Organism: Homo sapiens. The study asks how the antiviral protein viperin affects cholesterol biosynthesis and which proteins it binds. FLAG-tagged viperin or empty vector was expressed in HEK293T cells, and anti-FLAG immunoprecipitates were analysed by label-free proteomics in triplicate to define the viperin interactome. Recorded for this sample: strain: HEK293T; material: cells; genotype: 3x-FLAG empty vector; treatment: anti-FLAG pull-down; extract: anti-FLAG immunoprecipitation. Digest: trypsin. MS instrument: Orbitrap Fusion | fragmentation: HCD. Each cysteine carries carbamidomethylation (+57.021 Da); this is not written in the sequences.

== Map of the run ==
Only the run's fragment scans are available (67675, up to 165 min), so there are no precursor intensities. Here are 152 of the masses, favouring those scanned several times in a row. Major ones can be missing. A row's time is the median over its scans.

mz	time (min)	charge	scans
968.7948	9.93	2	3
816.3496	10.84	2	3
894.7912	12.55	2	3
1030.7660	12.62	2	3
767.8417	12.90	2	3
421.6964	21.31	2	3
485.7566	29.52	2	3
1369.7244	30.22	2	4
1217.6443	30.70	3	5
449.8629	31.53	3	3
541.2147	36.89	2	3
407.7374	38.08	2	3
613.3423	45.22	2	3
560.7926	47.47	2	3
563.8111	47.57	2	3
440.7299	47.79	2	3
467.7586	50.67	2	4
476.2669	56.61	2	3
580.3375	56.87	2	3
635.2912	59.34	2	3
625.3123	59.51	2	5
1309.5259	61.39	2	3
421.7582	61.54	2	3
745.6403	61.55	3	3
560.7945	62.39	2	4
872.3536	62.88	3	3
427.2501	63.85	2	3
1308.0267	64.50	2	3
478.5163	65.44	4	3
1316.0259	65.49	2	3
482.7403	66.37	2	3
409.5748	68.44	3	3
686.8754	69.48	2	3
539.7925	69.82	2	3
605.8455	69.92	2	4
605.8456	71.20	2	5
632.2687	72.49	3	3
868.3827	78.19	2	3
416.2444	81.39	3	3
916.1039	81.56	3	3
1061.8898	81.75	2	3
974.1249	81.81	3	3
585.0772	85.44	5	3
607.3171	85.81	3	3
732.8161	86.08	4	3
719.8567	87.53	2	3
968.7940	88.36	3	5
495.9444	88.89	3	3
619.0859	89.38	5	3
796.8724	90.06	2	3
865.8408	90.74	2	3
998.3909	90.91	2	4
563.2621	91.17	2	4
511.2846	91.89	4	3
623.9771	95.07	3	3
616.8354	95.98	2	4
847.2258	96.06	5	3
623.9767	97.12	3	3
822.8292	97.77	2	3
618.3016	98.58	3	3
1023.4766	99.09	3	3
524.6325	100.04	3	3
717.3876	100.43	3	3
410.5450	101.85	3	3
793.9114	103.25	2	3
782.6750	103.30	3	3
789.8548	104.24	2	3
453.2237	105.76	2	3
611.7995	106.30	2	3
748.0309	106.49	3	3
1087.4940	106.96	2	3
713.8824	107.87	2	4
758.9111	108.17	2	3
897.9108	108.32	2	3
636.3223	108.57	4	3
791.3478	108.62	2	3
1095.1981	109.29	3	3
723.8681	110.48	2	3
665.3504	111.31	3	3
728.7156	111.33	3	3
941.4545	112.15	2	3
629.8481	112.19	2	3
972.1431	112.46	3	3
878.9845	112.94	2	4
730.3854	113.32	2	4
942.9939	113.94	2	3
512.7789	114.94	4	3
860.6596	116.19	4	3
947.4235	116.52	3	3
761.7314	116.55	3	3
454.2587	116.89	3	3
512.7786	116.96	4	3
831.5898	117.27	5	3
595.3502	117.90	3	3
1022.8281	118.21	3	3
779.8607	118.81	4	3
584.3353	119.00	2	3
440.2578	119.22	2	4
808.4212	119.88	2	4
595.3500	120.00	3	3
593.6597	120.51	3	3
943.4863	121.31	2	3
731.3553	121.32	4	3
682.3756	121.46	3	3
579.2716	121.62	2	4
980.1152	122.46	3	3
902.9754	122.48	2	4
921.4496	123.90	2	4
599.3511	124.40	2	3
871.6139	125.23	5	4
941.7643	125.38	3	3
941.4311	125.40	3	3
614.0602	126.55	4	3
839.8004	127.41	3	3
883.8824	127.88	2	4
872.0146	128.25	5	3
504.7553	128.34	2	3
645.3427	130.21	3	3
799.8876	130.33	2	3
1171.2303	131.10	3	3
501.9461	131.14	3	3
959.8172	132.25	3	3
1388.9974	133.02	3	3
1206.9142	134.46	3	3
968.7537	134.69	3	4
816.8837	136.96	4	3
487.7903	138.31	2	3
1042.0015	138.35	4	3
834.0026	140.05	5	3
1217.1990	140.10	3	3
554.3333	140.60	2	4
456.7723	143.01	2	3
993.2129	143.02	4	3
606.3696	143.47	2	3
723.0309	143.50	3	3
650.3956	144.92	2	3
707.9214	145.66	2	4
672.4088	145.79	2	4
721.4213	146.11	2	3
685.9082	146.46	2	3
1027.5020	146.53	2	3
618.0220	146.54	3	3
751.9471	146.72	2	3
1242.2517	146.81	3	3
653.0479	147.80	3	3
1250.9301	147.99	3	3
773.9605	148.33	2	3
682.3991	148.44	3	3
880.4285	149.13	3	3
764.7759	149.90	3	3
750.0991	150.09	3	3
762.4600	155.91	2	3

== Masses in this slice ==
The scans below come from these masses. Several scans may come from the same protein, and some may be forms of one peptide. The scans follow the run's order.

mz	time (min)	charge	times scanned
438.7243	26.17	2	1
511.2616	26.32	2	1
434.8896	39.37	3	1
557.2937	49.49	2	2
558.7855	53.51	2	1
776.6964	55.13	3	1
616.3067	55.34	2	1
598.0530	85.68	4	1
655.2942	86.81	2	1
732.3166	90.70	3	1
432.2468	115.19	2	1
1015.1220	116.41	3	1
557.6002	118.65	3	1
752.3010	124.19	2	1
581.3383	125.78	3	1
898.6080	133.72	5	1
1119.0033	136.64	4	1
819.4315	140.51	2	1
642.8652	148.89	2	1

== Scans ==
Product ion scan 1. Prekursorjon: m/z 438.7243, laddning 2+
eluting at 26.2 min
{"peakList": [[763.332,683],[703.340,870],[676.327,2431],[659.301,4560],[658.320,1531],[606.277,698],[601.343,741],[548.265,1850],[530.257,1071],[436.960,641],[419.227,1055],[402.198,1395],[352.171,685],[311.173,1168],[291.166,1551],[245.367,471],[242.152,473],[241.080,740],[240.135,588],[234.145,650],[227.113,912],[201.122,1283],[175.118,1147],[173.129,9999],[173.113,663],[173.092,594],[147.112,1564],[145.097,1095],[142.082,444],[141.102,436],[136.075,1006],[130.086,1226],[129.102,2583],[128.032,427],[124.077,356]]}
Assigned peaks: 129.10: y1-H2O, 130.09: y1-NH3, 147.11: y1, 173.13: a2, 201.12: b2, 234.15: y2, 242.15: internal-LQ, 291.17: y3, 311.17: b3-H2O, 402.20: y4-NH3, 419.23: y4, 530.26: y5-H2O, 548.27: y5, 658.32: y6-H2O, 659.30: y6-NH3, 676.33: y6
Candidate: SLQEQGSK
Probability: 99%
Source protein: Protein Hook homolog 1 (HOOK1, Q9UJC3)

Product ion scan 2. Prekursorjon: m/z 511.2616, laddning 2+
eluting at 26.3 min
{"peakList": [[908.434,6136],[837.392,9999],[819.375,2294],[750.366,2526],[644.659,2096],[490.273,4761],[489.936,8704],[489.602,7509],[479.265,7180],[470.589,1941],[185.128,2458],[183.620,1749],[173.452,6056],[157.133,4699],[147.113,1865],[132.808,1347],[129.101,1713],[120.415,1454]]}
Assigned peaks: 129.10: y1-H2O, 147.11: y1, 157.13: a2, 185.13: b2, 750.37: y6, 837.39: y7, 908.43: y8
Candidate: LASQCMALK
Probability: 90%
Source protein: Zinc finger ZZ-type and EF-hand domain-containing protein 1 (ZZEF1, O43149)

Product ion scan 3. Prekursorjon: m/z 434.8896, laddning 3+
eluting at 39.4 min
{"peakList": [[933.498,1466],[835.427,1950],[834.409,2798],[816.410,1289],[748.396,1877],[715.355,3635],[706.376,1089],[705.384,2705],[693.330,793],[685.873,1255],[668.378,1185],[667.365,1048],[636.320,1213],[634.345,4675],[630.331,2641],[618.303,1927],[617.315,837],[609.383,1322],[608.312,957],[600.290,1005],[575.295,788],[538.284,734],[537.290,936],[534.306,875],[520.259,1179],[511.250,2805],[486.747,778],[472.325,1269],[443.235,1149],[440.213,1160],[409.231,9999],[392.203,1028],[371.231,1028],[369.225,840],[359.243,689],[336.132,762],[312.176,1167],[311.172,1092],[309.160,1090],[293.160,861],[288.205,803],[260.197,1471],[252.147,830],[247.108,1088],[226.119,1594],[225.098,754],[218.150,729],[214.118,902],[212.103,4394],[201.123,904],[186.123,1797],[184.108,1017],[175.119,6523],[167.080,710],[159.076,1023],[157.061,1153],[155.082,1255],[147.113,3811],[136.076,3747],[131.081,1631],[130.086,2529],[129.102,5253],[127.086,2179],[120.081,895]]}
Assigned peaks: 131.08: a2, 159.08: b2, 175.12: y1, 309.16: y5-NH3++, 311.17: internal-PNV, 312.18: y2, 392.20: y3-NH3, 409.23: y3, 440.21: internal-PNVE, 511.25: internal-PNVEA, 520.26: y4-NH3, 537.29: y4, 617.32: y5-NH3, 634.35: y5, 705.38: y6, 816.41: y7-H2O, 834.41: y7, 933.50: y8
Candidate: ASPNVEAPQPHR
Probability: 99%
Source protein: Lipopolysaccharide-responsive and beige-like anchor protein (LRBA, P50851)

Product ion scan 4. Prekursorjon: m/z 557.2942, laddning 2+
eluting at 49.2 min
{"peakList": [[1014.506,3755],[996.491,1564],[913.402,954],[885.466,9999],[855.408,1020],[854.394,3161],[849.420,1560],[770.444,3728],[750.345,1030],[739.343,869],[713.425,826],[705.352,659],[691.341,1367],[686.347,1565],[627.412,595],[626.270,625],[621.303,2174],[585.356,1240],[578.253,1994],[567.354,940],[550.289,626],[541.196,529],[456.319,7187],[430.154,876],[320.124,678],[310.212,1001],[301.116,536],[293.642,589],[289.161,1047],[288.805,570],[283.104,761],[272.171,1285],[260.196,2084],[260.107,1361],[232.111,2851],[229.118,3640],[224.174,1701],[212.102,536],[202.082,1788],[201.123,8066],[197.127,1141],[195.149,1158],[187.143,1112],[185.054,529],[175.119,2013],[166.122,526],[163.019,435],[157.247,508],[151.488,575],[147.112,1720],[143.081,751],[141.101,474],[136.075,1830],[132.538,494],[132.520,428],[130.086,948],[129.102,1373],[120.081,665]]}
Assigned peaks: 129.10: y1-H2O, 130.09: y1-NH3, 147.11: y1, 197.13: internal-PV, 201.12: a2, 229.12: b2, 260.20: y2, 301.12: internal-N(deam)GQ, 310.21: internal-PVI, 430.15: internal-EN(deam)GQ, 456.32: y4, 567.35: y5-H2O, 585.36: y5, 713.43: y6, 770.44: y7, 854.39: b8, 885.47: y8, 996.49: y9-H2O, 1014.51: y9
Candidate: VEN(deam)GQEPVIK
Probability: 99%
Source protein: Double-stranded RNA-specific adenosine deaminase (ADAR, P55265)

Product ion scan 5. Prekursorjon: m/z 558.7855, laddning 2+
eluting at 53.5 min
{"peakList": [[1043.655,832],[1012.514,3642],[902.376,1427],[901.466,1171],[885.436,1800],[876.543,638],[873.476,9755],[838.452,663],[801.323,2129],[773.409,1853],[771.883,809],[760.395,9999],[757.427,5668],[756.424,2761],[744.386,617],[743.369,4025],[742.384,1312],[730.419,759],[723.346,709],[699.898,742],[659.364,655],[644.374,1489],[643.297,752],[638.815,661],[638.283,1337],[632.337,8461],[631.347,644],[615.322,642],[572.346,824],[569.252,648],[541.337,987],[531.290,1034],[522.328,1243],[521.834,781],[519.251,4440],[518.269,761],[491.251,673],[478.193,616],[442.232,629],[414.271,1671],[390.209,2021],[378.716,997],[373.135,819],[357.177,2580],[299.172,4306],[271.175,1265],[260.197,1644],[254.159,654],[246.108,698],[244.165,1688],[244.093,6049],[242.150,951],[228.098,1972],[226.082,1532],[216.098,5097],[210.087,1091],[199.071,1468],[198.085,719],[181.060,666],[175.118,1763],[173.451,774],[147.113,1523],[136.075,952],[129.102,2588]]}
Assigned peaks: 175.12: y1, 216.10: a2, 226.08: b2-H2O, 242.15: internal-LQ, 244.09: b2, 357.18: b3, 390.21: y3, 519.25: y4, 632.34: y5, 742.38: y6-H2O, 743.37: y6-NH3, 760.40: y6, 873.48: y7
Candidate: NELQLEQSR
Probability: 99%
Source protein: Centrosomal protein of 70 kDa (CEP70, Q8NHQ1)

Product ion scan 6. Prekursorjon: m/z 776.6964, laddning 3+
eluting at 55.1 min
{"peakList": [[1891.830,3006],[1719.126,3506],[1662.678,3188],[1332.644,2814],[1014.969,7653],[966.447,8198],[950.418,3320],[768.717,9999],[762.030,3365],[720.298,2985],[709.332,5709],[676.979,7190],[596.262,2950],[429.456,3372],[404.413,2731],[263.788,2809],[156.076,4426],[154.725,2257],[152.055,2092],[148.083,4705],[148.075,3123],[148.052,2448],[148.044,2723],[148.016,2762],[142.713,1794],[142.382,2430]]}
Assigned peaks: 156.08: y1, 676.98: y20+++, 709.33: y21+++, 966.45: b19++, 1014.97: y20++
Candidate: TTPPPGRPPAPSSEEEDGEAVAH
Probability: 60%
Source protein: Protein LRATD2 (LRATD2, Q96KN1), if the peptide is right

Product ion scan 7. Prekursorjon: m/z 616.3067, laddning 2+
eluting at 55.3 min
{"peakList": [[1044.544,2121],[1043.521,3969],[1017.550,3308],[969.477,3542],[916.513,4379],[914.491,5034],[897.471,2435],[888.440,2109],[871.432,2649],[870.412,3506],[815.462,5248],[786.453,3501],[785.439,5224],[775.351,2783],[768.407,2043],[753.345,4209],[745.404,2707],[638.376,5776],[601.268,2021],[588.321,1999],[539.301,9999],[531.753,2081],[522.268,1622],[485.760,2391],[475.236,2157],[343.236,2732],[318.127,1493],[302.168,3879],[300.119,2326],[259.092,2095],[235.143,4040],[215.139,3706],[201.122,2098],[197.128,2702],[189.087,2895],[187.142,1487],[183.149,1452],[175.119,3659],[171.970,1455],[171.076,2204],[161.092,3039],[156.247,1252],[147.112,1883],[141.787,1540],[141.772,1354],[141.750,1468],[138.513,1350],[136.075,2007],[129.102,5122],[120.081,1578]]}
Assigned peaks: 120.08: Imm-F, 161.09: a2, 171.08: b2-H2O, 175.12: y1, 189.09: b2, 300.12: b3-H2O, 318.13: b3, 522.27: y8++, 539.30: y4, 638.38: y5, 768.41: y6-NH3, 785.44: y6, 897.47: y7-NH3, 914.49: y7, 1043.52: y8
Candidate: TSEEFVHINR
Probability: 99%
Source protein: Lipopolysaccharide-responsive and beige-like anchor protein (LRBA, P50851)

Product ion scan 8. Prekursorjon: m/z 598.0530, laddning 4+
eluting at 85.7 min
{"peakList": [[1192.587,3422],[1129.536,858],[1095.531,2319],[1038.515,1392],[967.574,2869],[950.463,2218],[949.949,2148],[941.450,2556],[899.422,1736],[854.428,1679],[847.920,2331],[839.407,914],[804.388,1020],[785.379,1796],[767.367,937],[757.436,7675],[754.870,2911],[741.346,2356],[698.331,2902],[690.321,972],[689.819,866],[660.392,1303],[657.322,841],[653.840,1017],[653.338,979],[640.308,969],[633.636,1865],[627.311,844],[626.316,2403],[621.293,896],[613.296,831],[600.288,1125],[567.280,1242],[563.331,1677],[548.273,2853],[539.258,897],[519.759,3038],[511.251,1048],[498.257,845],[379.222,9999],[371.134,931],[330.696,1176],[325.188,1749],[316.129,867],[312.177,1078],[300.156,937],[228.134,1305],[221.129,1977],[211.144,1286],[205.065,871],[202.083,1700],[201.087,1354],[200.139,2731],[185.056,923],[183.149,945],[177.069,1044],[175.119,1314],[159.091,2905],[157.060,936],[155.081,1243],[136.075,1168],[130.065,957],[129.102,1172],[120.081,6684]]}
Assigned peaks: 159.09: Imm-W, 175.12: y1, 300.16: internal-VEA, 312.18: y2, 498.26: y3, 511.25: b5-H2O, 519.76: y8++, 548.27: y9++, 567.28: internal-PGPSLD, 626.32: y4, 653.34: y11++, 653.84: y11++ iso1, 657.32: b6, 741.35: y5, 767.37: b7-H2O, 785.38: b7, 854.43: y6, 941.45: y7, 1038.52: y8, 1095.53: y9, 1192.59: y10
Candidate: EKAEAQQVEALPGPSLDQWHR
Probability: 99%
Source protein: ADP-ribosylation factor-like protein 6-interacting protein 4 (ARL6IP4, Q66PJ3)
Likely co-fragmented peptide: NLPLPPPPPPR [z=2] - 228.13: b2, 325.19: b3, 563.33: y5, 757.44: y7, 967.57: y9

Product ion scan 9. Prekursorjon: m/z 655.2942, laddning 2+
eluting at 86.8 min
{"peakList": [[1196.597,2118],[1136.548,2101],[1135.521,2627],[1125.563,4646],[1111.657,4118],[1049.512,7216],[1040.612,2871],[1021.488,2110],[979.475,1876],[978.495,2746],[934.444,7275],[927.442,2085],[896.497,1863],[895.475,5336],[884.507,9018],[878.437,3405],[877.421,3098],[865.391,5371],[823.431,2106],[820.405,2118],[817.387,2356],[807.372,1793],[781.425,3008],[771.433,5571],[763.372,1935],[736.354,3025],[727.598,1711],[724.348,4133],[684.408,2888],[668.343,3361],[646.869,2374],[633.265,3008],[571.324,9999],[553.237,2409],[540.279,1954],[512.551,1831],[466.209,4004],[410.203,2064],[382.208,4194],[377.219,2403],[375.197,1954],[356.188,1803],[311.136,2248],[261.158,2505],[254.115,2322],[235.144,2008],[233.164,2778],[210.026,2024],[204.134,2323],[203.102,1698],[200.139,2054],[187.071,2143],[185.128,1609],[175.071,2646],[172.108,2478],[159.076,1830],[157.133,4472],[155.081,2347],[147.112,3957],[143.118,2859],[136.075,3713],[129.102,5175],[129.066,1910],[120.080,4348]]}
Assigned peaks: 120.08: Imm-F, 136.08: Imm-Y, 175.07: b2, 466.21: y3, 553.24: y4, 763.37: y6, 820.41: y7, 877.42: y8, 934.44: y9, 1021.49: y10, 1135.52: y12
Candidate: SSGGSGGGPLSHFY
Probability: 99%
Source protein: Isoform 2 of Ribonucleoprotein PTB-binding 1 (RAVER1, Q8IY67-2)

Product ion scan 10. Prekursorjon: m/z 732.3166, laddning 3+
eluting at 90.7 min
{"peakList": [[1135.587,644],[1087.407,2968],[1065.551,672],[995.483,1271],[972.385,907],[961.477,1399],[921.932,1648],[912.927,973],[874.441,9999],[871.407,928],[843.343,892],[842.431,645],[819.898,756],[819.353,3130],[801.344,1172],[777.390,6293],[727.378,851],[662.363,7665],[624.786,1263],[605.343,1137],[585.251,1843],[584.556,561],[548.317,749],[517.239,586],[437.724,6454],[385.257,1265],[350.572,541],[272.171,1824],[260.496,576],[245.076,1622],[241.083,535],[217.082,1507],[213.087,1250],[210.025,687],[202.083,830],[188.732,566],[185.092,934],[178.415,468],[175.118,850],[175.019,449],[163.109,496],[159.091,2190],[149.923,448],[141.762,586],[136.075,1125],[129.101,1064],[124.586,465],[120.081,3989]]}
Assigned peaks: 120.08: Imm-F, 136.08: Imm-Y, 175.12: y1, 185.09: internal-SP, 213.09: internal-PD, 217.08: a2, 245.08: b2, 272.17: y2, 385.26: y3, 437.72: y8++, 548.32: y4, 585.25: internal-PKDED, 605.34: y5, 662.36: y6, 777.39: y7, 843.34: b7, 874.44: y8, 961.48: y9, 972.39: b8, 1087.41: b9
Candidate: DEEEPKDEDFSPDGGYIPR
Probability: 99%
Source protein: Thioredoxin domain-containing protein 12 (TXNDC12, O95881)

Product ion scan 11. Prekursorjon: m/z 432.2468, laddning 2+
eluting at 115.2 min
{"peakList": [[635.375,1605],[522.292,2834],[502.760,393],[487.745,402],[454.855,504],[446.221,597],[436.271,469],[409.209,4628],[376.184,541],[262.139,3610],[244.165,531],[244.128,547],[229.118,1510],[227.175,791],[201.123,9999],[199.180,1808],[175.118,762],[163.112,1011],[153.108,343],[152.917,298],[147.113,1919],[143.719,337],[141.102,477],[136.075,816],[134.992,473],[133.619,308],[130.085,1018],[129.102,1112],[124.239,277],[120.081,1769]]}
Assigned peaks: 120.08: Imm-F, 129.10: y1-H2O, 130.09: y1-NH3, 147.11: y1, 199.18: internal-LI-CO, 201.12: a2, 227.18: internal-LI, 229.12: b2, 244.13: y2-H2O, 262.14: y2, 376.18: internal-IFD, 409.21: y3, 522.29: y4, 635.38: y5
Candidate: DLIIFDK
Probability: 99%
Source protein: Centrosomal protein of 70 kDa (CEP70, Q8NHQ1)

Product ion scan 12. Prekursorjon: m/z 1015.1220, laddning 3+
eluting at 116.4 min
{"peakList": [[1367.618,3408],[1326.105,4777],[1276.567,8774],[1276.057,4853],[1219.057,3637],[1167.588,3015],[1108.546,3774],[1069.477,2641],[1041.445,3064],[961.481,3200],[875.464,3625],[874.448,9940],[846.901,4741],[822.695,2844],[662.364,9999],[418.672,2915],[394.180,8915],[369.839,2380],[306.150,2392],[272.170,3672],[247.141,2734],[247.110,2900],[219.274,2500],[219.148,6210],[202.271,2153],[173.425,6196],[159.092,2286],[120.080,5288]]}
Against scan 10, the neutral mass is about 848.42 Da heavier. The peaks in common include scan 10's y2, y6, y8 and y9.
Assigned peaks: 120.08: Imm-F, 219.15: a2, 247.11: internal-VM(ox), 247.14: b2, 272.17: y2, 394.18: b3, 662.36: y6, 846.90: y15++, 874.45: y8, 961.48: y9, 1108.55: y10, 1219.06: y21++, 1276.06: y22++, 1276.57: y22++ iso1
Candidate: FVM(ox)VNLEDEEEPKDEDFSPDGGYIPR
Probability: 90%
Source protein: Thioredoxin domain-containing protein 12 (TXNDC12, O95881)

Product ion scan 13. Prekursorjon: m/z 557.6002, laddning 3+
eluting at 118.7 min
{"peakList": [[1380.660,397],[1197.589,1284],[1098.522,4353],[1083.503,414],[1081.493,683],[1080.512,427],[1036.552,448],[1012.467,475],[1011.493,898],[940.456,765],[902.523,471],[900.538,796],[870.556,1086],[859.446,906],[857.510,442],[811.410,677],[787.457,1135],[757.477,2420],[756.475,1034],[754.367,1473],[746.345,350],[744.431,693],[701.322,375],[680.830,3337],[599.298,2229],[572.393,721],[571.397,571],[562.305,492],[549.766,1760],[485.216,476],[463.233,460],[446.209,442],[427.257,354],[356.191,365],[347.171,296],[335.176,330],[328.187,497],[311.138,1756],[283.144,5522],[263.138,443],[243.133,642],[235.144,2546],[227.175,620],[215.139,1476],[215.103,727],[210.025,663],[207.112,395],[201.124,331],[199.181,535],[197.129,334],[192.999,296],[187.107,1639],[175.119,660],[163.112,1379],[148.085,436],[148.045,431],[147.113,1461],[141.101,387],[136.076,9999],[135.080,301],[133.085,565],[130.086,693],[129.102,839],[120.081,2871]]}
Assigned peaks: 120.08: Imm-F, 129.10: y1-H2O, 130.09: y1-NH3, 136.08: Imm-Y, 147.11: y1, 187.11: internal-VS, 235.14: internal-YV-CO, 263.14: internal-YV, 283.14: a2, 311.14: b2, 335.18: y3, 446.21: a3, 463.23: y4, 549.77: y10++, 562.31: y5, 599.30: y11++, 680.83: y12++, 754.37: y13++, 940.46: y8, 1011.49: y9, 1080.51: y10-H2O, 1081.49: y10-NH3, 1098.52: y10, 1197.59: y11
Candidate: YFYVSAEQVVQGMK with a sodium ion in place of a proton (+21.982 Da); the site is not settled
Probability: 90%
Source protein: Thioredoxin domain-containing protein 12 (TXNDC12, O95881)

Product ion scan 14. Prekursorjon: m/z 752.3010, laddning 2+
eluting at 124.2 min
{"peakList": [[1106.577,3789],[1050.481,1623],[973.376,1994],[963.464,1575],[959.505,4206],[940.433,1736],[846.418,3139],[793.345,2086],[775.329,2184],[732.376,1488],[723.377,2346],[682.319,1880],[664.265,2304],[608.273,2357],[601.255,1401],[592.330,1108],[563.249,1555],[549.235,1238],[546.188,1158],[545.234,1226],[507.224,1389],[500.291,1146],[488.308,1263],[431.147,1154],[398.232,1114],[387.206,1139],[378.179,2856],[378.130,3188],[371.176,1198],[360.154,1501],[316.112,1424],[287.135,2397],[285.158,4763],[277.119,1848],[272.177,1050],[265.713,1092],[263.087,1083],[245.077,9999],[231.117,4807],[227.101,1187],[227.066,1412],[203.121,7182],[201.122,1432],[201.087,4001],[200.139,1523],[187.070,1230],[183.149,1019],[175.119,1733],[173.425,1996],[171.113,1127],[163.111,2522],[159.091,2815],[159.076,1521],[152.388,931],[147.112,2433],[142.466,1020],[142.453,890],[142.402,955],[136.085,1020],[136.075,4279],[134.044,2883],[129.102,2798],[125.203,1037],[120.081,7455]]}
Assigned peaks: 120.08: Imm-F, 134.04: y1, 203.12: a2, 231.12: b2, 245.08: y2-H2O, 263.09: y2, 287.14: internal-TGQ, 316.11: y3-H2O, 378.13: internal-FDD, 378.18: b3, 431.15: y4-H2O, 507.22: b4, 608.27: b5, 775.33: b7-H2O, 793.35: b7, 940.43: b8
Candidate: MVFETGQFDDAED
Probability: 99%
Source protein: Coordinator of PRMT5 and differentiation stimulator (COPRS, Q9NQ92)

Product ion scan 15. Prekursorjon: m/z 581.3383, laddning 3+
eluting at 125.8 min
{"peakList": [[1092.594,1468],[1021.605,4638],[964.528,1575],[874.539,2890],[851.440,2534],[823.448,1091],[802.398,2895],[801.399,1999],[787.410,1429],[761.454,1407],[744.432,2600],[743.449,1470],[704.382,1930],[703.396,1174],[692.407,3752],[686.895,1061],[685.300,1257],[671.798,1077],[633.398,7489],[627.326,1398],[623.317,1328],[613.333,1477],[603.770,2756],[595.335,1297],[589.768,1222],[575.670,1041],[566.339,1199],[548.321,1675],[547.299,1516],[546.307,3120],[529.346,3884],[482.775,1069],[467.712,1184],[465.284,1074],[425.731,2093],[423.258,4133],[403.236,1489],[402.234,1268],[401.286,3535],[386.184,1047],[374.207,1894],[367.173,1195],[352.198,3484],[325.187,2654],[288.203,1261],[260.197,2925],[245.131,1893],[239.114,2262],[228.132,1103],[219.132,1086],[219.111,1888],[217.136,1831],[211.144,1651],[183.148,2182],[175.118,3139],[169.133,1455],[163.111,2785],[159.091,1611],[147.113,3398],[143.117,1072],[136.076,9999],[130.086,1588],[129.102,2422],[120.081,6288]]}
Assigned peaks: 120.08: Imm-F, 129.10: y1-H2O, 130.09: y1-NH3, 136.08: Imm-Y, 147.11: y1, 183.15: internal-PI-CO, 211.14: internal-PI, 239.11: b3-H2O, 260.20: y2, 352.20: b4-H2O, 374.21: internal-PIY, 386.18: internal-THF, 423.26: y3, 425.73: b8-H2O++, 465.28: b5-H2O, 546.31: b10-H2O++, 633.40: y5, 686.90: y11++, 743.45: y12++, 744.43: y6-NH3, 761.45: y6, 851.44: b8-NH3, 874.54: y7, 964.53: b9-NH3, 1021.61: y8
Candidate: QGALLTHFLQPIYLK
Probability: 99%
Source protein: Double-stranded RNA-specific adenosine deaminase (ADAR, P55265)

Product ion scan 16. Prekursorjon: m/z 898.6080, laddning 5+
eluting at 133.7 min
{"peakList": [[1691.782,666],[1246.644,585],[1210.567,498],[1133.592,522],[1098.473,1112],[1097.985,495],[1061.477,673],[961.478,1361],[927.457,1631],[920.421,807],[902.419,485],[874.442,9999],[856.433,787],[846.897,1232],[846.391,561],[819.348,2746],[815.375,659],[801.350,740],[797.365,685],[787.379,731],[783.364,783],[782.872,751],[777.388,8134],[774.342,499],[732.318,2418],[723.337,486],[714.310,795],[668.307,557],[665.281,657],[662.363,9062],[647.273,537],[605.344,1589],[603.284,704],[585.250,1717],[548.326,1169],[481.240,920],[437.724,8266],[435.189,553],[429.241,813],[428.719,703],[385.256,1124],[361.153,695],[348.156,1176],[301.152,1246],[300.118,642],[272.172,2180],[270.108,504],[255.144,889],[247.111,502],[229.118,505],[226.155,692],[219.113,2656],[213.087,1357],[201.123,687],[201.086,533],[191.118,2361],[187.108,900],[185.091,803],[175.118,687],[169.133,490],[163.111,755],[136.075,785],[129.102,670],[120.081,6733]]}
Assigned peaks: 120.08: Imm-F, 136.08: Imm-Y, 175.12: y1, 185.09: internal-SP, 191.12: a2, 201.09: internal-AE, 201.12: internal-IS, 213.09: internal-PD, 219.11: b2, 226.16: internal-PK, 247.11: internal-VM(ox), 255.14: y2-NH3, 270.11: internal-PDG, 272.17: y2, 300.12: internal-SPD, 348.16: b3, 361.15: internal-M(ox)VN, 385.26: y3, 428.72: y8-H2O++, 435.19: b4, 437.72: y8++, 481.24: y9++, 548.33: y4, 585.25: internal-PKDED, 603.28: y11-H2O++, 605.34: y5, 647.27: b6-H2O, 662.36: y6, 665.28: b6, 668.31: y12-NH3++, 723.34: b13++, 732.32: y19+++, 777.39: y7, 846.39: b15++, 846.90: y15++, 856.43: y8-H2O, 874.44: y8, 902.42: y16-H2O++, 961.48: y9, 1097.99: y19++, 1691.78: b15
Candidate: FAESTEISELSHNFVM(ox)VNLEDEEEPKDEDFSPDGGYIPR selected as M+1
Probability: 85%
Source protein: Thioredoxin domain-containing protein 12 (TXNDC12, O95881)

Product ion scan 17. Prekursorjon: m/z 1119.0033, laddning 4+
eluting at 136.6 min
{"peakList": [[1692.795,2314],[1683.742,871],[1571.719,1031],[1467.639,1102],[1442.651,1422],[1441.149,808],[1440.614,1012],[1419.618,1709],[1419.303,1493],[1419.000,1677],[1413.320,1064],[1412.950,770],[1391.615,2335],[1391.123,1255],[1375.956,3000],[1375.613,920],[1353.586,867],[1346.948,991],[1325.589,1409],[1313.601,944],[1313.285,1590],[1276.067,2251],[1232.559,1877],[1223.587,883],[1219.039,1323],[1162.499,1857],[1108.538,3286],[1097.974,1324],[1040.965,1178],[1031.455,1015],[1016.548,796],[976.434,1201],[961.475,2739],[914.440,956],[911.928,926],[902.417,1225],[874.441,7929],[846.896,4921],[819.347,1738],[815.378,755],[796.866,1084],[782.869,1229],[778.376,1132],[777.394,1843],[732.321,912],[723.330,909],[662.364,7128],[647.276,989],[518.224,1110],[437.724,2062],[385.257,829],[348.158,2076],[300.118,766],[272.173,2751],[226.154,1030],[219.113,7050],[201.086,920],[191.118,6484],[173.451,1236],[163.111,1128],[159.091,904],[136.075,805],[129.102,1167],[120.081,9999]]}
Assigned peaks: 120.08: Imm-F, 136.08: Imm-Y, 191.12: a2, 201.09: internal-AE, 219.11: b2, 226.15: internal-PK, 272.17: y2, 300.12: internal-SPD, 348.16: b3, 385.26: y3, 437.72: y8++, 518.22: b5-H2O, 647.28: b6-H2O, 662.36: y6, 723.33: b13++, 732.32: y19+++, 777.39: y7, 778.38: b7, 796.87: b14++, 846.90: y15++, 874.44: y8, 902.42: y16-H2O++, 911.93: b16++, 961.48: y9, 976.43: b9-H2O, 1031.46: y18-H2O++, 1097.97: y19++, 1108.54: y10, 1162.50: y20++, 1219.04: y21++, 1223.59: y11, 1232.56: y32+++, 1313.60: b12-H2O, 1346.95: y35+++, 1375.96: y36+++, 1391.12: b24++, 1391.62: y24++, 1441.15: y25++, 1442.65: y38+++, 1467.64: y13, 1571.72: y27++, 1683.74: y29++, 1692.80: y15
Candidate: FAESTEISELSHNFVMVN(deam)LEDEEEPKDEDFSPDGGYIPR
Probability: 40%
Could also be: FAESTEISELSHNFVMVNLEDEEEPKDEDFSPDGGYIPR selected as M+1 25%
Source protein: Thioredoxin domain-containing protein 12 (TXNDC12, O95881), if the peptide is right

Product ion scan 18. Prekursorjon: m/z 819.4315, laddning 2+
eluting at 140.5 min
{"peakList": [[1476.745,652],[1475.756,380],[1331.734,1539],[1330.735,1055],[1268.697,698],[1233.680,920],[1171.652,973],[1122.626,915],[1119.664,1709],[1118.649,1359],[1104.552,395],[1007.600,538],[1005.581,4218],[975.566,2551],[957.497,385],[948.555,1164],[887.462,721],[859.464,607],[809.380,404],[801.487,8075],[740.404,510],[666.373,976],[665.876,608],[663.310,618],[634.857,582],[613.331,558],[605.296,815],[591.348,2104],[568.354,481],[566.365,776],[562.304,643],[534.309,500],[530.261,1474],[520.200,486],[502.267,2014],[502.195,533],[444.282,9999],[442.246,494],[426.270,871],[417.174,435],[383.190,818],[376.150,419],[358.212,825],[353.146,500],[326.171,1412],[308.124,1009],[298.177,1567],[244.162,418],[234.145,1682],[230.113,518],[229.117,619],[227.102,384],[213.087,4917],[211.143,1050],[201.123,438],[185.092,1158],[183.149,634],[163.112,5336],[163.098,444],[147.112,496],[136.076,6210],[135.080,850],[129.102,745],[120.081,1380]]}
Assigned peaks: 120.08: Imm-F, 129.10: y1-H2O, 136.08: Imm-Y, 147.11: y1, 183.15: internal-PL-CO, 185.09: internal-PD-CO, 201.12: internal-LS, 211.14: internal-PL, 213.09: internal-PD, 229.12: internal-DI, 234.15: y2, 298.18: internal-PLS, 308.12: b3, 326.17: internal-PDI, 358.21: internal-FPL, 376.15: internal-YPD, 383.19: internal-PDIG, 426.27: y4-H2O, 444.28: y4, 502.20: b5-H2O, 520.20: b5, 530.26: internal-PDIGF, 591.35: y5, 665.88: y12++, 666.37: y12++ iso1, 801.49: y7, 948.56: y8, 1005.58: y9, 1118.65: y10, 1233.68: y11, 1330.74: y12, 1331.73: y12 iso1
Candidate: SGYPDIGFPLFPLSK
Probability: 99%
Source protein: (E3-independent) E2 ubiquitin-conjugating enzyme (UBE2O, Q9C0C9)

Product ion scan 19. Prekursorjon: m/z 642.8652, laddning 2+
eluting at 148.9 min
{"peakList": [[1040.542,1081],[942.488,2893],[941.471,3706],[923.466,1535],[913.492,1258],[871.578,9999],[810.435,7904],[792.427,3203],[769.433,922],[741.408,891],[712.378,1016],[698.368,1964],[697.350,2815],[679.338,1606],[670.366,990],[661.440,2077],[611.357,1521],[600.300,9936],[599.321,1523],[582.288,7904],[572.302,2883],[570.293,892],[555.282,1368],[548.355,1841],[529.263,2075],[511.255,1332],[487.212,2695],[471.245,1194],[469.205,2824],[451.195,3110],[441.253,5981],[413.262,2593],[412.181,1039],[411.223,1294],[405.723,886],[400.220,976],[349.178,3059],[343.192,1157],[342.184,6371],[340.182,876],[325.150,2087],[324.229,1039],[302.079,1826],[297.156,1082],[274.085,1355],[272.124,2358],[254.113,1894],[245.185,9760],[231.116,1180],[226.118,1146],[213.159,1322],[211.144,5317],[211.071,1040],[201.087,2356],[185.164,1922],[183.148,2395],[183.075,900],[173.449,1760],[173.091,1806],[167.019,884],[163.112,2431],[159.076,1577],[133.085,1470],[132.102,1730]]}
Assigned peaks: 132.10: y1, 159.08: internal-AS, 173.09: a2, 183.08: b2-H2O, 183.15: internal-LP-CO, 185.16: internal-VI-CO, 201.09: b2, 211.14: internal-LP, 213.16: internal-VI, 231.12: internal-MV, 245.19: y2, 254.11: b3-H2O, 272.12: b3, 324.23: internal-LPL, 325.15: b4-H2O, 342.18: internal-PLM, 412.18: b5-H2O, 441.25: internal-PLMV, 469.21: b6-H2O, 487.21: b6, 572.30: a7, 582.29: b7-H2O, 600.30: b7, 679.34: b8-H2O, 697.35: b8, 792.43: b9-H2O, 810.44: b9, 923.47: b10-H2O, 941.47: b10, 1040.54: b11
Candidate: EAAASGLPLMVII
Probability: 99%
Source protein: Thioredoxin domain-containing protein 12 (TXNDC12, O95881)

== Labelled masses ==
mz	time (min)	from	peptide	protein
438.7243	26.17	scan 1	SLQEQGSK	HOOK1
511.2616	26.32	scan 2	LASQCMALK	ZZEF1
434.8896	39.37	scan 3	ASPNVEAPQPHR	LRBA
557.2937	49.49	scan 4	VEN(deam)GQEPVIK	ADAR
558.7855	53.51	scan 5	NELQLEQSR	CEP70
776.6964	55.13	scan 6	TTPPPGRPPAPSSEEEDGEAVAH (uncertain)	LRATD2, if the peptide is right
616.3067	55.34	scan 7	TSEEFVHINR	LRBA
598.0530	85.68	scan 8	EKAEAQQVEALPGPSLDQWHR	ARL6IP4
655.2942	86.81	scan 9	SSGGSGGGPLSHFY	RAVER1
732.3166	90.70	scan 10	DEEEPKDEDFSPDGGYIPR	TXNDC12
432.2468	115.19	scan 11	DLIIFDK	CEP70
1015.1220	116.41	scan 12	FVM(ox)VNLEDEEEPKDEDFSPDGGYIPR	TXNDC12
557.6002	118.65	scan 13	YFYVSAEQVVQGMK and a sodium ion in place of a proton (+21.982 Da), position not fixed by the fragments	TXNDC12
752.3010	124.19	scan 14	MVFETGQFDDAED	COPRS
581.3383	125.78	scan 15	QGALLTHFLQPIYLK	ADAR
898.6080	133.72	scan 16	FAESTEISELSHNFVM(ox)VNLEDEEEPKDEDFSPDGGYIPR selected as M+1	TXNDC12
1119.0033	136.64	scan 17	FAESTEISELSHNFVMVN(deam)LEDEEEPKDEDFSPDGGYIPR (only a guess)	TXNDC12, if the peptide is right
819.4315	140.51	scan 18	SGYPDIGFPLFPLSK	UBE2O
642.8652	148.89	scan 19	EAAASGLPLMVII	TXNDC12

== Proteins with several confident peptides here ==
- Scans 3 and 7: 2 peptides of Lipopolysaccharide-responsive and beige-like anchor protein (LRBA, P50851). These scans cover residues 1260-1271 and 2399-2408 of its 2863 residues.
- Scans 4 and 15: 2 peptides of Double-stranded RNA-specific adenosine deaminase (ADAR, P55265). These scans cover residues 409-418 and 1049-1063 of its 1226 residues.
- Scans 5 and 11: 2 peptides of Centrosomal protein of 70 kDa (CEP70, Q8NHQ1). These scans cover residues 54-60 and 96-104 of its 597 residues.
- Scans 10, 12, 13, 16 and 19: 5 peptides of Thioredoxin domain-containing protein 12 (TXNDC12, O95881). These scans cover residues 49-61, 76-114 and 139-152 of its 172 residues. Scan 17 may belong here too.